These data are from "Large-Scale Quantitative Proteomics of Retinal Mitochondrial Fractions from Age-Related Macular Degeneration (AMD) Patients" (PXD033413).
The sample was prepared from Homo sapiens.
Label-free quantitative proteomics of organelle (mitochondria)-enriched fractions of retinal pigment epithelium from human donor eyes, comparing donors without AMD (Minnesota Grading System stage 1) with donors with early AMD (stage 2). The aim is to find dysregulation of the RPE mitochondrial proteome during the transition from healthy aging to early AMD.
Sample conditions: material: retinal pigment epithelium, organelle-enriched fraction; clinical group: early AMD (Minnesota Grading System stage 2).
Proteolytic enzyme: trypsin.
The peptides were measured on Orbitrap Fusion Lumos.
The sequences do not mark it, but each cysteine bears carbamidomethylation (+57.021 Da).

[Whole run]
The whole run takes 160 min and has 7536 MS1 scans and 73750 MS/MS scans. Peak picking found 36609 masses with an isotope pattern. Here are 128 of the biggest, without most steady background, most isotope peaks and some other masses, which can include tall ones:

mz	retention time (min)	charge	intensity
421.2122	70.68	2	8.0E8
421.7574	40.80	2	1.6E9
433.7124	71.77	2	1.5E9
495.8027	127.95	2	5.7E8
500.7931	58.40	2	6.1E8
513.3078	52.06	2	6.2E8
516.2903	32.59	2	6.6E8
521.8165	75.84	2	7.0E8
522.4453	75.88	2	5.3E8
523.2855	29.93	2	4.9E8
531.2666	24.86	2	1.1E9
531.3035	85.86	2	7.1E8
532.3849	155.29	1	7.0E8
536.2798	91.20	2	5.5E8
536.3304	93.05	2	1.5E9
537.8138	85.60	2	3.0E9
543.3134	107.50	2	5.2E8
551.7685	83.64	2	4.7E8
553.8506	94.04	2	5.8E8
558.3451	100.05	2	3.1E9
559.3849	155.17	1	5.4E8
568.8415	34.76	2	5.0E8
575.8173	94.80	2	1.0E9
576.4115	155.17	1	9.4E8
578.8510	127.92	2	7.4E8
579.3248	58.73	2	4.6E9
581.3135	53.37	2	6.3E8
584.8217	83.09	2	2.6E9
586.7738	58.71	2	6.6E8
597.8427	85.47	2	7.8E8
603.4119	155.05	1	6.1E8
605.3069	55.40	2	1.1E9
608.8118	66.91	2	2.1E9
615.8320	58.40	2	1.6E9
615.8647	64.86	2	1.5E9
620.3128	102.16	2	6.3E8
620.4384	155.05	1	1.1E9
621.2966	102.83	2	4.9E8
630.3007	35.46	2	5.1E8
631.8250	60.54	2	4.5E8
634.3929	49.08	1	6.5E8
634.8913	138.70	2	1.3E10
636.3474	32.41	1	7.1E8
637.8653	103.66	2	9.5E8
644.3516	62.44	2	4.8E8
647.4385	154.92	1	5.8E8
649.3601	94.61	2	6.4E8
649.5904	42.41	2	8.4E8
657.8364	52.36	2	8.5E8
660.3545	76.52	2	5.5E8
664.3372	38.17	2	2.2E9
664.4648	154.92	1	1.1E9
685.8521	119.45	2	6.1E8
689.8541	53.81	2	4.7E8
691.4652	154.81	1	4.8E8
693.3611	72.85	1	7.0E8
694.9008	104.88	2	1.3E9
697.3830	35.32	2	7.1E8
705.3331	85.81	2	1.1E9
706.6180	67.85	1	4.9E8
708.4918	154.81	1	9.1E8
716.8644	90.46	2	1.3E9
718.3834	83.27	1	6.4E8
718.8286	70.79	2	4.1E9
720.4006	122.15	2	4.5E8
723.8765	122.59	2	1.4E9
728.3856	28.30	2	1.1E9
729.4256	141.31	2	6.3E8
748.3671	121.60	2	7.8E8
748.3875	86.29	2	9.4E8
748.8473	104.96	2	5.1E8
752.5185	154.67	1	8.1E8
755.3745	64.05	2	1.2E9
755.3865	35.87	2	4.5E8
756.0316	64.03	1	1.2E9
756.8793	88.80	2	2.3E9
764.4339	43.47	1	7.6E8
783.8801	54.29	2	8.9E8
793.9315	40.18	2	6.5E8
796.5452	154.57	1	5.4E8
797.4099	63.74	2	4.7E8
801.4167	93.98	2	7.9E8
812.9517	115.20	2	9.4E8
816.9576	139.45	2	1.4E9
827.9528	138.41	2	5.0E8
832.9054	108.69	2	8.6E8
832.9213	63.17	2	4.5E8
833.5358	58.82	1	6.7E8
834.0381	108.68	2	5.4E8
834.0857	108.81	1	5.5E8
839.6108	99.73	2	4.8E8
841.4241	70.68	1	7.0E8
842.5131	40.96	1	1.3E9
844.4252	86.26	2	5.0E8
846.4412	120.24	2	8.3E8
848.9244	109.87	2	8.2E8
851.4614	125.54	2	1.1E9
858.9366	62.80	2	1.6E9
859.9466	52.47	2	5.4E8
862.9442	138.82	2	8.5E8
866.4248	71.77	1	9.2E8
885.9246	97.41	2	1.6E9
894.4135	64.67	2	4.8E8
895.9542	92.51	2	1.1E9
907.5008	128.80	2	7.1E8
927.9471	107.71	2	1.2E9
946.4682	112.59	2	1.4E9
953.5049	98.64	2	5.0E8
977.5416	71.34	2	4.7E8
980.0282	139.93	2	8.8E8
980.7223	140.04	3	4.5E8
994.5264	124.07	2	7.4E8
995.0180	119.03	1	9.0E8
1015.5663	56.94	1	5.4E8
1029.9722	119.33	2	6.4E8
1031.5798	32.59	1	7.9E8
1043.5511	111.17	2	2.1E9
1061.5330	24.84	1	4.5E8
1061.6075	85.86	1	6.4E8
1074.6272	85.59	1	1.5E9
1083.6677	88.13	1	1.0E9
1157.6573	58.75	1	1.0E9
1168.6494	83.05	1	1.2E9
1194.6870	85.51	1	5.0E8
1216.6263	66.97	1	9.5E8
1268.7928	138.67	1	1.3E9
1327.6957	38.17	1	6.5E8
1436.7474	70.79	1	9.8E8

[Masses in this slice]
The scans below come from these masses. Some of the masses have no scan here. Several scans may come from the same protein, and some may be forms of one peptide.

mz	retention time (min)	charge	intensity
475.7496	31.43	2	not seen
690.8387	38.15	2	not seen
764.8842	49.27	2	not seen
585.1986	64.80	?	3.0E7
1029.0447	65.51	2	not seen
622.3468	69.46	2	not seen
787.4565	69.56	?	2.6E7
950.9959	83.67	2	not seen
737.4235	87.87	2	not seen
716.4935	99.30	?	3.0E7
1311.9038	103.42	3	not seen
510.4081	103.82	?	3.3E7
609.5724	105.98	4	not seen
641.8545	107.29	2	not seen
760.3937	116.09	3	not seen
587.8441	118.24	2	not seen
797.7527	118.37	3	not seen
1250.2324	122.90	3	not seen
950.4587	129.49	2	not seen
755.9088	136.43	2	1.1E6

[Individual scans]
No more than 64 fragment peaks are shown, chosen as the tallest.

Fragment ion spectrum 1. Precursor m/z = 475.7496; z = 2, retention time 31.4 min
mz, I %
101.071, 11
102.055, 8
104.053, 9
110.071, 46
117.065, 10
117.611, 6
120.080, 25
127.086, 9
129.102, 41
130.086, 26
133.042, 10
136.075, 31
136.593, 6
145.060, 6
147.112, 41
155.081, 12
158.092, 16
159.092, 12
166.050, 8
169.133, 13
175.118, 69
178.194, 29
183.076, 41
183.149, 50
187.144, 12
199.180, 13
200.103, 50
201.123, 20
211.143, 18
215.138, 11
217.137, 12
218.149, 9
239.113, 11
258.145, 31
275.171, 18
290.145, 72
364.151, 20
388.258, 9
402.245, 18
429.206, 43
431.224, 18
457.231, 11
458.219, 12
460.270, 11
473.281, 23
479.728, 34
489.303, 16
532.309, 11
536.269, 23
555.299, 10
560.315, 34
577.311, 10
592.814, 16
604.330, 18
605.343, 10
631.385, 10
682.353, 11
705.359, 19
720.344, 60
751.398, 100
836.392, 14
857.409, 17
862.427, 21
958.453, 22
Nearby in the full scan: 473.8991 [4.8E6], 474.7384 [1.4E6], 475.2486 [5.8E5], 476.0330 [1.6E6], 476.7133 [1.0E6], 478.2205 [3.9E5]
Fragment annotation:
- y6, 751.398
- b2, 200.103
- y1-H2O, 129.102
- y1, 147.112
- b2-NH3, 183.076
- y2-NH3, 258.145
- y1-NH3, 130.086
- imm. F, 120.080
- y7-NH3, 862.427
- FDT internal, 364.151
- y5, 604.330
- y7-H2O++, 431.224
- y2, 275.171
- y4, 489.303
- imm. Q, 101.071
- y3, 388.258
Assignment: AQFDTLQK (99%)

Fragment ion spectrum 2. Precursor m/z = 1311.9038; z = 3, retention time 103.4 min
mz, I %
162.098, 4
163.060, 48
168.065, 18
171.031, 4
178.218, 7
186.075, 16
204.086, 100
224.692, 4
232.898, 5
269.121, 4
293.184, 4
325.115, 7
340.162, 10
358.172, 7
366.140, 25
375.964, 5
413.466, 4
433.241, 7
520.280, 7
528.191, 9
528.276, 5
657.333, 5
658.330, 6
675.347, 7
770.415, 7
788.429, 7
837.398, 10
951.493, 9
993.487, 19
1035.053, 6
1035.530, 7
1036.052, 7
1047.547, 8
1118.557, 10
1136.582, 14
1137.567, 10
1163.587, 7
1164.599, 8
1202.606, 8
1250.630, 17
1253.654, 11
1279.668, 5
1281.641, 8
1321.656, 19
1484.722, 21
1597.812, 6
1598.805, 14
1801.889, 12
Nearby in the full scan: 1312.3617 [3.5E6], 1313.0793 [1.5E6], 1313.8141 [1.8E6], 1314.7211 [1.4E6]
Fragment annotation: none
Assignment: not identified

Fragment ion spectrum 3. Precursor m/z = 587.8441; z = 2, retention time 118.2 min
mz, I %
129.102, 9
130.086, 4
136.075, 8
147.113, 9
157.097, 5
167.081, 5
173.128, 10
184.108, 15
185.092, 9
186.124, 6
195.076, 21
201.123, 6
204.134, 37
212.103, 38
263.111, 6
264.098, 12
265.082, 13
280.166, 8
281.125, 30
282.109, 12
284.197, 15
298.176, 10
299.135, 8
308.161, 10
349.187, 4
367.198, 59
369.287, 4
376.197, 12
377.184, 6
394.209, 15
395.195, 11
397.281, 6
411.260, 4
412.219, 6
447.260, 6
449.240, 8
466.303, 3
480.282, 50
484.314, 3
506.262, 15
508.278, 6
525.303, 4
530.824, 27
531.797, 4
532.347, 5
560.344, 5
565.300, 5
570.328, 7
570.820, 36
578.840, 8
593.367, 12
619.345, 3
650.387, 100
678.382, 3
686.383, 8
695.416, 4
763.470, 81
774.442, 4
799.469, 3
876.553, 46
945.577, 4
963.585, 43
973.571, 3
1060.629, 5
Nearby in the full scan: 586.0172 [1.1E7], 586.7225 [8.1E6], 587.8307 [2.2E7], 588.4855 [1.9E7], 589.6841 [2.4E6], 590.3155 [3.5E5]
Fragment annotation:
- y6, 650.387
- y7, 763.470
- y3, 367.198
- y4, 480.282
- y8, 876.553
- y9, 963.585
- b2, 212.103
- y2, 204.134
- b3-H2O, 281.125
- y10++, 530.824
- b2-NH3, 195.076
- LLG internal, 284.197
- b4-H2O, 394.209
- a2, 184.108
- y5, 593.367
- b3-NH3, 282.109
- b4-NH3, 395.195
- PSL internal, 298.176
- SL-CO internal, 173.128
- PS internal, 185.092
- y1, 147.113
- y1-H2O, 129.102
- imm. Y, 136.075
- b3, 299.135
- PSL-H2O internal, 280.166
- prec-H2O++, 578.840
- LLGI internal, 397.281
- y2-H2O, 186.124
- b5-NH3, 508.278
- GILY internal, 447.260
- b4, 412.219
- SL internal, 201.123
- PS-H2O internal, 167.081
- PS-CO internal, 157.097
- b6-NH3, 565.300
- y9-H2O, 945.577
- y3-H2O, 349.187
- y1-NH3, 130.086
- PSLL internal, 411.260
- b5, 525.303
- b7-NH3, 678.382
Assignment: NPSLLGILYGK (99%)

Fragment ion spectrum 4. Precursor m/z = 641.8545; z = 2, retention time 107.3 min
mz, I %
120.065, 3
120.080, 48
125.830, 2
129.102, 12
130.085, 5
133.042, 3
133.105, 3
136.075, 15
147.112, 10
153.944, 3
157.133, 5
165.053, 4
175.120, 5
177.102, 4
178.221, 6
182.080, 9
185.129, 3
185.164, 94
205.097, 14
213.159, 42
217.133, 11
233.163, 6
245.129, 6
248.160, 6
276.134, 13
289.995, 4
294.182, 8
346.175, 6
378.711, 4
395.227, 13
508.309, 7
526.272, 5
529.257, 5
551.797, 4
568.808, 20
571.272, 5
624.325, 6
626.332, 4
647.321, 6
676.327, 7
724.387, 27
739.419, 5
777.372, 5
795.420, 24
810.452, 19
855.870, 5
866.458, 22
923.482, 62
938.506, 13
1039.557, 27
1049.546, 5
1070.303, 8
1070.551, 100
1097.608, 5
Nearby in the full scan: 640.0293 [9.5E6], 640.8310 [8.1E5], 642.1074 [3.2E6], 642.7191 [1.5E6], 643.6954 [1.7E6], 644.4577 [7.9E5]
Fragment annotation:
- y10, 1070.551
- a2, 185.164
- y9, 923.482
- imm. F, 120.080
- b2, 213.159
- y6, 724.387
- y7, 795.420
- y8, 866.458
- FG internal, 205.097
- y3, 395.227
- FGA internal, 276.134
- y1-H2O, 129.102
- y1, 147.112
- y4, 508.309
- y2, 248.160
- y1-NH3, 130.085
- FG-CO internal, 177.102
Assignment: VIFGAASELFTK (99%)

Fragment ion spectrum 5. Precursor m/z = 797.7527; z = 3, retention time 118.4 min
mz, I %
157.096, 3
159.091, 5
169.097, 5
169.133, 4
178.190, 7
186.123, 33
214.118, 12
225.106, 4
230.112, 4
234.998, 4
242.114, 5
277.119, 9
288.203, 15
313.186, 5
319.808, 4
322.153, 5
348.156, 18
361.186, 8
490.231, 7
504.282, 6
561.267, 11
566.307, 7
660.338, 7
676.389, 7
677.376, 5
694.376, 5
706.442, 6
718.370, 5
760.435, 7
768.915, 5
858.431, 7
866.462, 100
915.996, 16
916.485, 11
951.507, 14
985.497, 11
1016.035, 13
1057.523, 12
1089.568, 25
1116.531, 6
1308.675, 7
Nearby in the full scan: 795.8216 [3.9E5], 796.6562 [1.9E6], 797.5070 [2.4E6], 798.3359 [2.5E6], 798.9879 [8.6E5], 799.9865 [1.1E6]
Fragment annotation:
- y16++, 866.462
- a2, 186.123
- y20++, 1089.568
- FEA internal, 348.156
- y17++, 915.996
- y18++, 951.507
- y19++, 1016.035
- b2, 214.118
- b5, 561.267
- FE internal, 277.119
- b3, 361.186
- b4, 490.231
- b6, 660.338
- y5, 676.389
- y9-NH3++, 566.307
- AP internal, 169.097
Assignment: NVFEAVPVTTGGAPIFDRPFTR (90%)

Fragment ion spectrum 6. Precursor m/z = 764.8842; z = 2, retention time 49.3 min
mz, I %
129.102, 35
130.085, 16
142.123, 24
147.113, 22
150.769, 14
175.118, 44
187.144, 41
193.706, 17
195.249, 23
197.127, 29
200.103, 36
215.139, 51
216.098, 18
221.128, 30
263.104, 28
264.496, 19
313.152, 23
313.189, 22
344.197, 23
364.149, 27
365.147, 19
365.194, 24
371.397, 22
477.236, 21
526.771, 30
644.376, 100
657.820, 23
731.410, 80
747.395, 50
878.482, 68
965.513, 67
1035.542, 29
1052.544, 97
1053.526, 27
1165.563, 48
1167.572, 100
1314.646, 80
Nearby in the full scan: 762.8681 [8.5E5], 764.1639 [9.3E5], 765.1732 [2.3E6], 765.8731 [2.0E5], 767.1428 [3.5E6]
Fragment annotation:
- y6, 644.376
- y11, 1167.572
- y10, 1052.544
- y7, 731.410
- y12, 1314.646
- y8, 878.482
- y9, 965.513
- b2, 215.139
- a2, 187.144
- y1-H2O, 129.102
- y10++, 526.771
- b2-H2O, 197.127
- FD internal, 263.104
- TFD internal, 364.149
- b3-H2O, 344.197
- y12++, 657.820
- PNT internal, 313.152
- y1, 147.113
- b4, 477.236
- NT internal, 216.098
- y1-NH3, 130.085
Assignment: LTFDSSFSPNTGKK (99%)

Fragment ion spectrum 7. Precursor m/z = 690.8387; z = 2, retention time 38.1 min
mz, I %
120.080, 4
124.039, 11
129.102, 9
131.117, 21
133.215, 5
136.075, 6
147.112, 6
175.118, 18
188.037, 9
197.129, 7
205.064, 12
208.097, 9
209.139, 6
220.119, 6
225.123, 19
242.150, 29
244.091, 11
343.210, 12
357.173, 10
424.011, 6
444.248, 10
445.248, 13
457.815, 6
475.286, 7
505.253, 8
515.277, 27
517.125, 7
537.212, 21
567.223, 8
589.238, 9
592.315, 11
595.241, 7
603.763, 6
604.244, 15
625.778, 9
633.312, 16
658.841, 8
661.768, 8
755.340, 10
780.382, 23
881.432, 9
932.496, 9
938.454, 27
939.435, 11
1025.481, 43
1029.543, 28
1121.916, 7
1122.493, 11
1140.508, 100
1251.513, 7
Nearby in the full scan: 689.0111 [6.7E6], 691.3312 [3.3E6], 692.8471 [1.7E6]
Fragment annotation:
- y9, 1029.543
- y9++, 515.277
- y1, 175.118
- b2, 205.064
- y3, 343.210
- y8, 932.496
- prec-CH4SO++, 658.841
- imm. F, 120.080
Assignment: GM(+15.99)FPGEQFKPAR (90%)

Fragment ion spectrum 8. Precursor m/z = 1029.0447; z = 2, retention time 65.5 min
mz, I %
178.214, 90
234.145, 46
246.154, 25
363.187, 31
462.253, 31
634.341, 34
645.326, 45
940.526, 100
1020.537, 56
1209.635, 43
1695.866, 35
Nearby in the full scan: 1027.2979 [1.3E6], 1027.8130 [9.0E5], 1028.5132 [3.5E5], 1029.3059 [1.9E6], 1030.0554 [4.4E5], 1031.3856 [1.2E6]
Fragment annotation:
- b9, 940.526
- y10, 1020.537
- y2, 234.145
- b12, 1209.635
- y6, 634.341
- y3, 363.187
- y4, 462.253
Assignment: RAGLLTEQAPGDTLTAVESK (90%)

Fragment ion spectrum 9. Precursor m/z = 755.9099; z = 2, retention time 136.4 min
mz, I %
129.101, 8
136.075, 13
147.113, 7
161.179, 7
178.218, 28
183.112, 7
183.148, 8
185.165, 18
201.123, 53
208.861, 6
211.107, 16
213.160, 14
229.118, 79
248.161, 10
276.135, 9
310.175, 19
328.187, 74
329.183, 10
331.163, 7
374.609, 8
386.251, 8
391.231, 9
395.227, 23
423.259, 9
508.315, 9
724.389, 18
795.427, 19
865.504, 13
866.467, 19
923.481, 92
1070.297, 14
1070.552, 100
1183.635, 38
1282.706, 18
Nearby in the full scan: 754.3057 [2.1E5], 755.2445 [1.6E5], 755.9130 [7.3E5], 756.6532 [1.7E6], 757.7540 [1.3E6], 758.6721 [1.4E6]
Relative to scan 4, this peptide measures about 228.11 Da heavier. Recurring here: scan 4's y2, y3, y4, y6, y7, y8, y9 and y10.
Fragment annotation:
- y10, 1070.552
- y9, 923.481
- b2, 229.118
- b3, 328.187
- a2, 201.123
- y11, 1183.635
- y3, 395.227
- b3-H2O, 310.175
- y7, 795.427
- y8, 866.467
- y12, 1282.706
- y6, 724.389
- VI-CO internal, 185.165
- b2-H2O, 211.107
- VI internal, 213.160
- y2, 248.161
- FGA internal, 276.135
- y4, 508.315
- b4-H2O, 423.259
- y1-H2O, 129.101
- y1, 147.113
Assignment: EVVIFGAASELFTK (99%)

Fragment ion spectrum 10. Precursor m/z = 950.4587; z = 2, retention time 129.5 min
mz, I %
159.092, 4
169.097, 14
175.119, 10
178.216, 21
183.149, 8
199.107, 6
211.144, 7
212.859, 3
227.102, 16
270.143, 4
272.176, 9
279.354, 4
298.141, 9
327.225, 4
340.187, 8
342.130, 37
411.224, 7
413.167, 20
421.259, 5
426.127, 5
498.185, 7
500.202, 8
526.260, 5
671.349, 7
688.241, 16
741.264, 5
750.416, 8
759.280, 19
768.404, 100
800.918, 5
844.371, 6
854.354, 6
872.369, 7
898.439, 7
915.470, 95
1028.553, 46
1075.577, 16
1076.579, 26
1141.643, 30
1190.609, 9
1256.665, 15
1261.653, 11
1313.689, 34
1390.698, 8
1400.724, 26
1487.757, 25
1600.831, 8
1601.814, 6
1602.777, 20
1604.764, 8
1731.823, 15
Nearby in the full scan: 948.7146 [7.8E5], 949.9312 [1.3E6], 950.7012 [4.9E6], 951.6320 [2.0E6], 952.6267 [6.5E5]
Fragment annotation:
- y6, 768.404
- y7, 915.470
- y8, 1028.553
- PED internal, 342.130
- y11, 1313.689
- y9, 1141.643
- y12, 1400.724
- y13, 1487.757
- y14, 1602.777
- b4, 413.167
- b8, 759.280
- PE internal, 227.102
- y15, 1731.823
- y10, 1256.665
- b2, 169.097
- y1, 175.119
- b3, 298.141
- b5, 500.202
- y7-NH3, 898.439
- b9, 872.369
- y5, 671.349
- b9-H2O, 854.354
- a9, 844.371
- PE-CO internal, 199.107
- y3, 421.259
- b8-H2O, 741.264
- a3, 270.143
Assignment: APEDSSGDLIFPSYFVR (99%)

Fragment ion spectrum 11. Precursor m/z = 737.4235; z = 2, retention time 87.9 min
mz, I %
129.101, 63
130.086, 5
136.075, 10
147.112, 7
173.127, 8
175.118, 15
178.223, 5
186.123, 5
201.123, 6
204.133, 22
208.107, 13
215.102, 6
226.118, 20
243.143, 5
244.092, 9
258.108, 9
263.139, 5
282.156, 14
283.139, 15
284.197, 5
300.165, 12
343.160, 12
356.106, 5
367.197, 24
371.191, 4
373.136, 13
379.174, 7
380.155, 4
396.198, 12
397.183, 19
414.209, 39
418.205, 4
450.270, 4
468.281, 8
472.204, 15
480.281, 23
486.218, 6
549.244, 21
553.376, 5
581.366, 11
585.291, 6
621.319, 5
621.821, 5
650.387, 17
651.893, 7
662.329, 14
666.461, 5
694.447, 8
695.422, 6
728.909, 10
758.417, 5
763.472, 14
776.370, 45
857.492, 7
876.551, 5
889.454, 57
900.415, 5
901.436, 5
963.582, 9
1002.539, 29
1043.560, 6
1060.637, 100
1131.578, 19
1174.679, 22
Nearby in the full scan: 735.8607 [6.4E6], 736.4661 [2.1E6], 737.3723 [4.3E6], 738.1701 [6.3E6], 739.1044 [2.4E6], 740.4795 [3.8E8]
Relative to scan 3, this peptide measures about 299.16 Da heavier. Shared peaks include that scan's y1, y2, y3, y4, y6, y7, y8 and y9.
Fragment annotation:
- y10, 1060.637
- y1-H2O, 129.101
- b4, 414.209
- y3, 367.197
- y4, 480.281
- y11, 1174.679
- y2, 204.133
- b4-NH3, 397.183
- y6, 650.387
- b3-NH3, 283.139
- y7, 763.472
- b3-H2O, 282.156
- b4-H2O, 396.198
- b3, 300.165
- PSLLGI internal, 581.366
- prec-NH3++, 728.909
- imm. Y, 136.075
- y9, 963.582
- SL-CO internal, 173.127
- PSLLG internal, 468.281
- y12++, 651.893
- y1, 147.112
- SL internal, 201.123
- y1-NH3, 130.086
- y8, 876.551
- y2-H2O, 186.123
- NK internal, 243.143
- LLG internal, 284.197
Assignment: GNKNPSLLGILYGK (99%)

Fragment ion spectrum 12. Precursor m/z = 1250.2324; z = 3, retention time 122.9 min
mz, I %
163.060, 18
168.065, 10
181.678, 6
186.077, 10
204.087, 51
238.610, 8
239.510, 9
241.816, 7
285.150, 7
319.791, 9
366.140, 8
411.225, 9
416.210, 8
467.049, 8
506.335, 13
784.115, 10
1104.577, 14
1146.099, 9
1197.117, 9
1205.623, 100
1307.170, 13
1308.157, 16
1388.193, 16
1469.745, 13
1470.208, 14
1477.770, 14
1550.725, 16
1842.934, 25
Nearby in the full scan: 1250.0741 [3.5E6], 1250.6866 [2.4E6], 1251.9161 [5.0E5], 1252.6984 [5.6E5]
Fragment annotation: none
Assignment: no reliable match

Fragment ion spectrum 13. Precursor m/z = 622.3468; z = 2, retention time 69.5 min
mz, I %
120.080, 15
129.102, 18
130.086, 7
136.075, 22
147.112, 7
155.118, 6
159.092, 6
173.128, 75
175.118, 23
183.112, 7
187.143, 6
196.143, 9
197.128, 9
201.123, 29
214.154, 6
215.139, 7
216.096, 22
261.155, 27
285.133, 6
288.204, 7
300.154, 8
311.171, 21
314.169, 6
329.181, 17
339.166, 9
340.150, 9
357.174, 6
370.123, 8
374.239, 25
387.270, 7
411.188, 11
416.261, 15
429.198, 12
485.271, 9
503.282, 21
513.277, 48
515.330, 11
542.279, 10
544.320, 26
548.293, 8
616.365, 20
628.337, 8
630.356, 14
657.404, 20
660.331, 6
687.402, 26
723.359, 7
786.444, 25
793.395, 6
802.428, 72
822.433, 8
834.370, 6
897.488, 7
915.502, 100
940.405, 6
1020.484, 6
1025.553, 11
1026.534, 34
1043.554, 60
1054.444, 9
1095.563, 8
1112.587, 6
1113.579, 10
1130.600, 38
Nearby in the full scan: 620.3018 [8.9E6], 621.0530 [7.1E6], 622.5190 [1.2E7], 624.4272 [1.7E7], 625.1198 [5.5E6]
Fragment annotation:
- a2, 173.128
- y7, 802.428
- y10, 1130.600
- b2, 201.123
- y2, 261.155
- y6, 687.402
- y3, 374.239
- SQ internal, 216.096
- y4, 503.282
- b3-H2O, 311.171
- y5, 616.365
- y1-H2O, 129.102
- b3, 329.181
- DALE internal, 429.198
- y9-H2O, 1025.553
- y10-NH3, 1113.579
- y4-H2O, 485.271
- LDA internal, 300.154
- b2-H2O, 183.112
- y1, 147.112
- y1-NH3, 130.086
- QLD internal, 357.174
- ALE internal, 314.169
- y10-H2O, 1112.587
Assignment: ISQLDALELNK (99%)

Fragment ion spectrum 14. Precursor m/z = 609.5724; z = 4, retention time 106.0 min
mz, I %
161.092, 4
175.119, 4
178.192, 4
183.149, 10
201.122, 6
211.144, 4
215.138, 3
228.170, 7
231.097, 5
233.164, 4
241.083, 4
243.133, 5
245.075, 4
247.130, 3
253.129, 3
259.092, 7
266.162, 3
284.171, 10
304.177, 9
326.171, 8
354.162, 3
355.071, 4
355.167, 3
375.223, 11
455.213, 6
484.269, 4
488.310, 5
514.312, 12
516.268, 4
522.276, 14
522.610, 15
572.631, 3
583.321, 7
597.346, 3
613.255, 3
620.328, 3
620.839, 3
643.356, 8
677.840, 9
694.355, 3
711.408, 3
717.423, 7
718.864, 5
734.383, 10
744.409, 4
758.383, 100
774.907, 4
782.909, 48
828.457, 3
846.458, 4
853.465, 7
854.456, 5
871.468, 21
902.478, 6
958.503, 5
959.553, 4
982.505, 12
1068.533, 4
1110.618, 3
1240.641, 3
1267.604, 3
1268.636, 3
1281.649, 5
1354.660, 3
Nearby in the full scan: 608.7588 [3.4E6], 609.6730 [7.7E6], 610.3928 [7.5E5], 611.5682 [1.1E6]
Fragment annotation:
- b6, 758.383
- y13++, 782.909
- b7, 871.468
- y13+++ 13C, 522.610
- y13+++, 522.276
- b4, 514.312
- y8, 982.505
- PL-CO internal, 183.149
- y2, 284.171
- y12++, 734.383
- b2, 304.177
- y11++, 677.840
- b5, 643.356
- DIP internal, 326.171
- y7, 853.465
- PLED internal, 455.213
- LE internal, 243.133
- PL internal, 211.144
- ED internal, 245.075
- y2-H2O, 266.162
- y11, 1354.660
- LE-CO internal, 215.138
- y10++, 620.328
Assignment: RFPLEDIPLDEKEAAQWLHK (99%)

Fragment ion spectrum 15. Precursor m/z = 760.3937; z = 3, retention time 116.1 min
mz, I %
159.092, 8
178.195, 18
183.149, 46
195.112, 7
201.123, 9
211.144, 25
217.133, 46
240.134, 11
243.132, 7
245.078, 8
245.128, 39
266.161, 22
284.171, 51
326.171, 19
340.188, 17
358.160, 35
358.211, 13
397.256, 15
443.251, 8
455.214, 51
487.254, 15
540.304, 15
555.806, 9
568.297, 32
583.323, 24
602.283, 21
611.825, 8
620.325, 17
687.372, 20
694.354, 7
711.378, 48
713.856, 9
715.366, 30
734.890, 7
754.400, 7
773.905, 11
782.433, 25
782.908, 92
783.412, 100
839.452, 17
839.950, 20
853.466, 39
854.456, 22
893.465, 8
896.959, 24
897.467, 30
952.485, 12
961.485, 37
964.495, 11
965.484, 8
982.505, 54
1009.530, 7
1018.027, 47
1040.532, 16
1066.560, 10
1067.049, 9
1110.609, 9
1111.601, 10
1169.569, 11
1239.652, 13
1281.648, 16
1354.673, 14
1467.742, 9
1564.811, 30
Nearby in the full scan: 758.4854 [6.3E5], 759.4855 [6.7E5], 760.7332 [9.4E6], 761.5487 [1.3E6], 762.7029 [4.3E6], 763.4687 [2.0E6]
Against scan 14, the neutral mass is about 156.10 Da lighter. The peaks in common include that scan's y2, y7, y8, y10++, y11 and y13++. Moved by the same mass: that scan's b4 to 358.211 (b3 here), b5 to 487.254 (b4 here), b6 to 602.283 (b5 here), b7 to 715.366 (b6 here).
Fragment annotation:
- y13++ 13C, 783.412
- y13++, 782.908
- y8, 982.505
- PLED internal, 455.214
- y2, 284.171
- y17++, 1018.027
- a2, 217.133
- PL-CO internal, 183.149
- b2, 245.128
- y7, 853.466
- y16++, 961.485
- LED internal, 358.160
- PLEDI internal, 568.297
- y15++ 13C, 897.467
- b6, 715.366
- y13, 1564.811
- PL internal, 211.144
- y6, 782.433
- y15++, 896.959
- y2-H2O, 266.161
- b5, 602.283
- y14++ 13C, 839.950
- a6, 687.372
- DIP internal, 326.171
- y14++, 839.452
- y10++, 620.325
- PLE internal, 340.188
- b9, 1040.532
- b4, 487.254
- y3, 397.256
- y11, 1354.673
- y10, 1239.652
- b3, 358.211
- y16-H2O++, 952.485
- y13-H2O++, 773.905
- y8-H2O, 964.495
- b10, 1169.569
- y18++, 1066.560
- b18++, 1067.049
- y12, 1467.742
- y9, 1110.609
- y9++, 555.806
- b12++, 713.856
- ED internal, 245.078
- y8-NH3, 965.484
- imm. W, 159.092
- LE internal, 243.132
- prec-H2O+++, 754.400
Assignment: FPLEDIPLDEKEAAQWLHK (99%)

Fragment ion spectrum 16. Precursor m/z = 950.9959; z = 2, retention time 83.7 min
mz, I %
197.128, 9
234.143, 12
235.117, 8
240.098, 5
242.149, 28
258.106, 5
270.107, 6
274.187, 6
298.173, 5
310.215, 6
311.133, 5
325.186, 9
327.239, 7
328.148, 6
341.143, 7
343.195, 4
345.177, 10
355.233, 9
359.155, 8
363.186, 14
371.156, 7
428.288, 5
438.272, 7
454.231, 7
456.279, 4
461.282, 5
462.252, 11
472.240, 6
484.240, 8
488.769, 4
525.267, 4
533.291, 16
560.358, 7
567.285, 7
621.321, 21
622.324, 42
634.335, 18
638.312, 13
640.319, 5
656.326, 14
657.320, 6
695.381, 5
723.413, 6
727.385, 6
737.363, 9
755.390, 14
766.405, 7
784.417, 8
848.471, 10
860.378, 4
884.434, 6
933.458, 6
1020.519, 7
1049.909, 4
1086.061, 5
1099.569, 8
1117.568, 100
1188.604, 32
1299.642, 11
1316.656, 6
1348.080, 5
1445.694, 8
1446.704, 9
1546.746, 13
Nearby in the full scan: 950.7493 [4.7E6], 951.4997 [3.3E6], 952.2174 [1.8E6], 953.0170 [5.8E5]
Compared with scan 8, the neutral mass is about 156.10 Da lighter. Recurring here: that scan's y2, y3, y4, y6 and y10. Shifted by that mass: that scan's b9 to 784.417 (b8 here).
Fragment annotation:
- y11, 1117.568
- y12, 1188.604
- b3, 242.149
- y6, 634.335
- y5, 533.291
- y3, 363.186
- y15, 1546.746
- y2, 234.143
- y13-NH3, 1299.642
- y4, 462.252
- y3-H2O, 345.177
- y8, 848.471
- b4, 355.233
- y14 13C, 1446.704
- PGDTL internal, 484.240
- y14, 1445.694
- TEQ internal, 359.155
- y11-H2O, 1099.569
- b8, 784.417
- b5-H2O, 438.272
- PGDT internal, 371.156
- b8-H2O, 766.405
- a4, 327.239
- APGD internal, 341.143
- y10, 1020.519
- LTEQ internal, 472.240
- y13, 1316.656
- PGD internal, 270.107
- b7-H2O, 695.381
- EQ internal, 258.106
- EQ-H2O internal, 240.098
- a5, 428.288
- b5, 456.279
Assignment: AGLLTEQAPGDTLTAVESK (99%)

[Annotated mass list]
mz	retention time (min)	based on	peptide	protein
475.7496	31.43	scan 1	AQFDTLQK	YES1
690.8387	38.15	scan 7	GM(+15.99)FPGEQFKPAR	AGPAT3
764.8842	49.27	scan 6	LTFDSSFSPNTGKK	VDAC1
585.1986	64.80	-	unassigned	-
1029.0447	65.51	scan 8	RAGLLTEQAPGDTLTAVESK	VPS33B
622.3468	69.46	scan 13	ISQLDALELNK	PEX2
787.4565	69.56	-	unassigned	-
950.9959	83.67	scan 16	AGLLTEQAPGDTLTAVESK	VPS33B
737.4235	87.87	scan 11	GNKNPSLLGILYGK	AGPAT3
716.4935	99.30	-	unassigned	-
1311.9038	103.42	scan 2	unassigned	-
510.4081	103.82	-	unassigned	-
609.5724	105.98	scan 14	RFPLEDIPLDEKEAAQWLHK	AGPAT3
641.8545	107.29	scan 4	VIFGAASELFTK	HMGCL
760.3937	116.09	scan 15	FPLEDIPLDEKEAAQWLHK	AGPAT3
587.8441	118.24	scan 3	NPSLLGILYGK	AGPAT3
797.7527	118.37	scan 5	NVFEAVPVTTGGAPIFDRPFTR	DIP2A
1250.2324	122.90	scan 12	unassigned	-
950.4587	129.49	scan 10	APEDSSGDLIFPSYFVR	VPS13D
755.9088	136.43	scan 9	EVVIFGAASELFTK	HMGCL

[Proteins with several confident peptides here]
- Scans 3, 7, 11, 14 and 15: 5 peptides of 1-acyl-sn-glycerol-3-phosphate acyltransferase gamma (AGPAT3, Q9NRZ7). These scans cover residues 234-247, 257-276 and 292-303 of its 376 residues.
- Scans 4 and 9: 2 peptides of Hydroxymethylglutaryl-CoA lyase, mitochondrial (HMGCL, P35914). These scans cover residues 123-136 of its 325 residues.
- Scans 8 and 16: 2 peptides of Vacuolar protein sorting-associated protein 33B (VPS33B, Q9H267). These scans cover residues 439-458 of its 617 residues.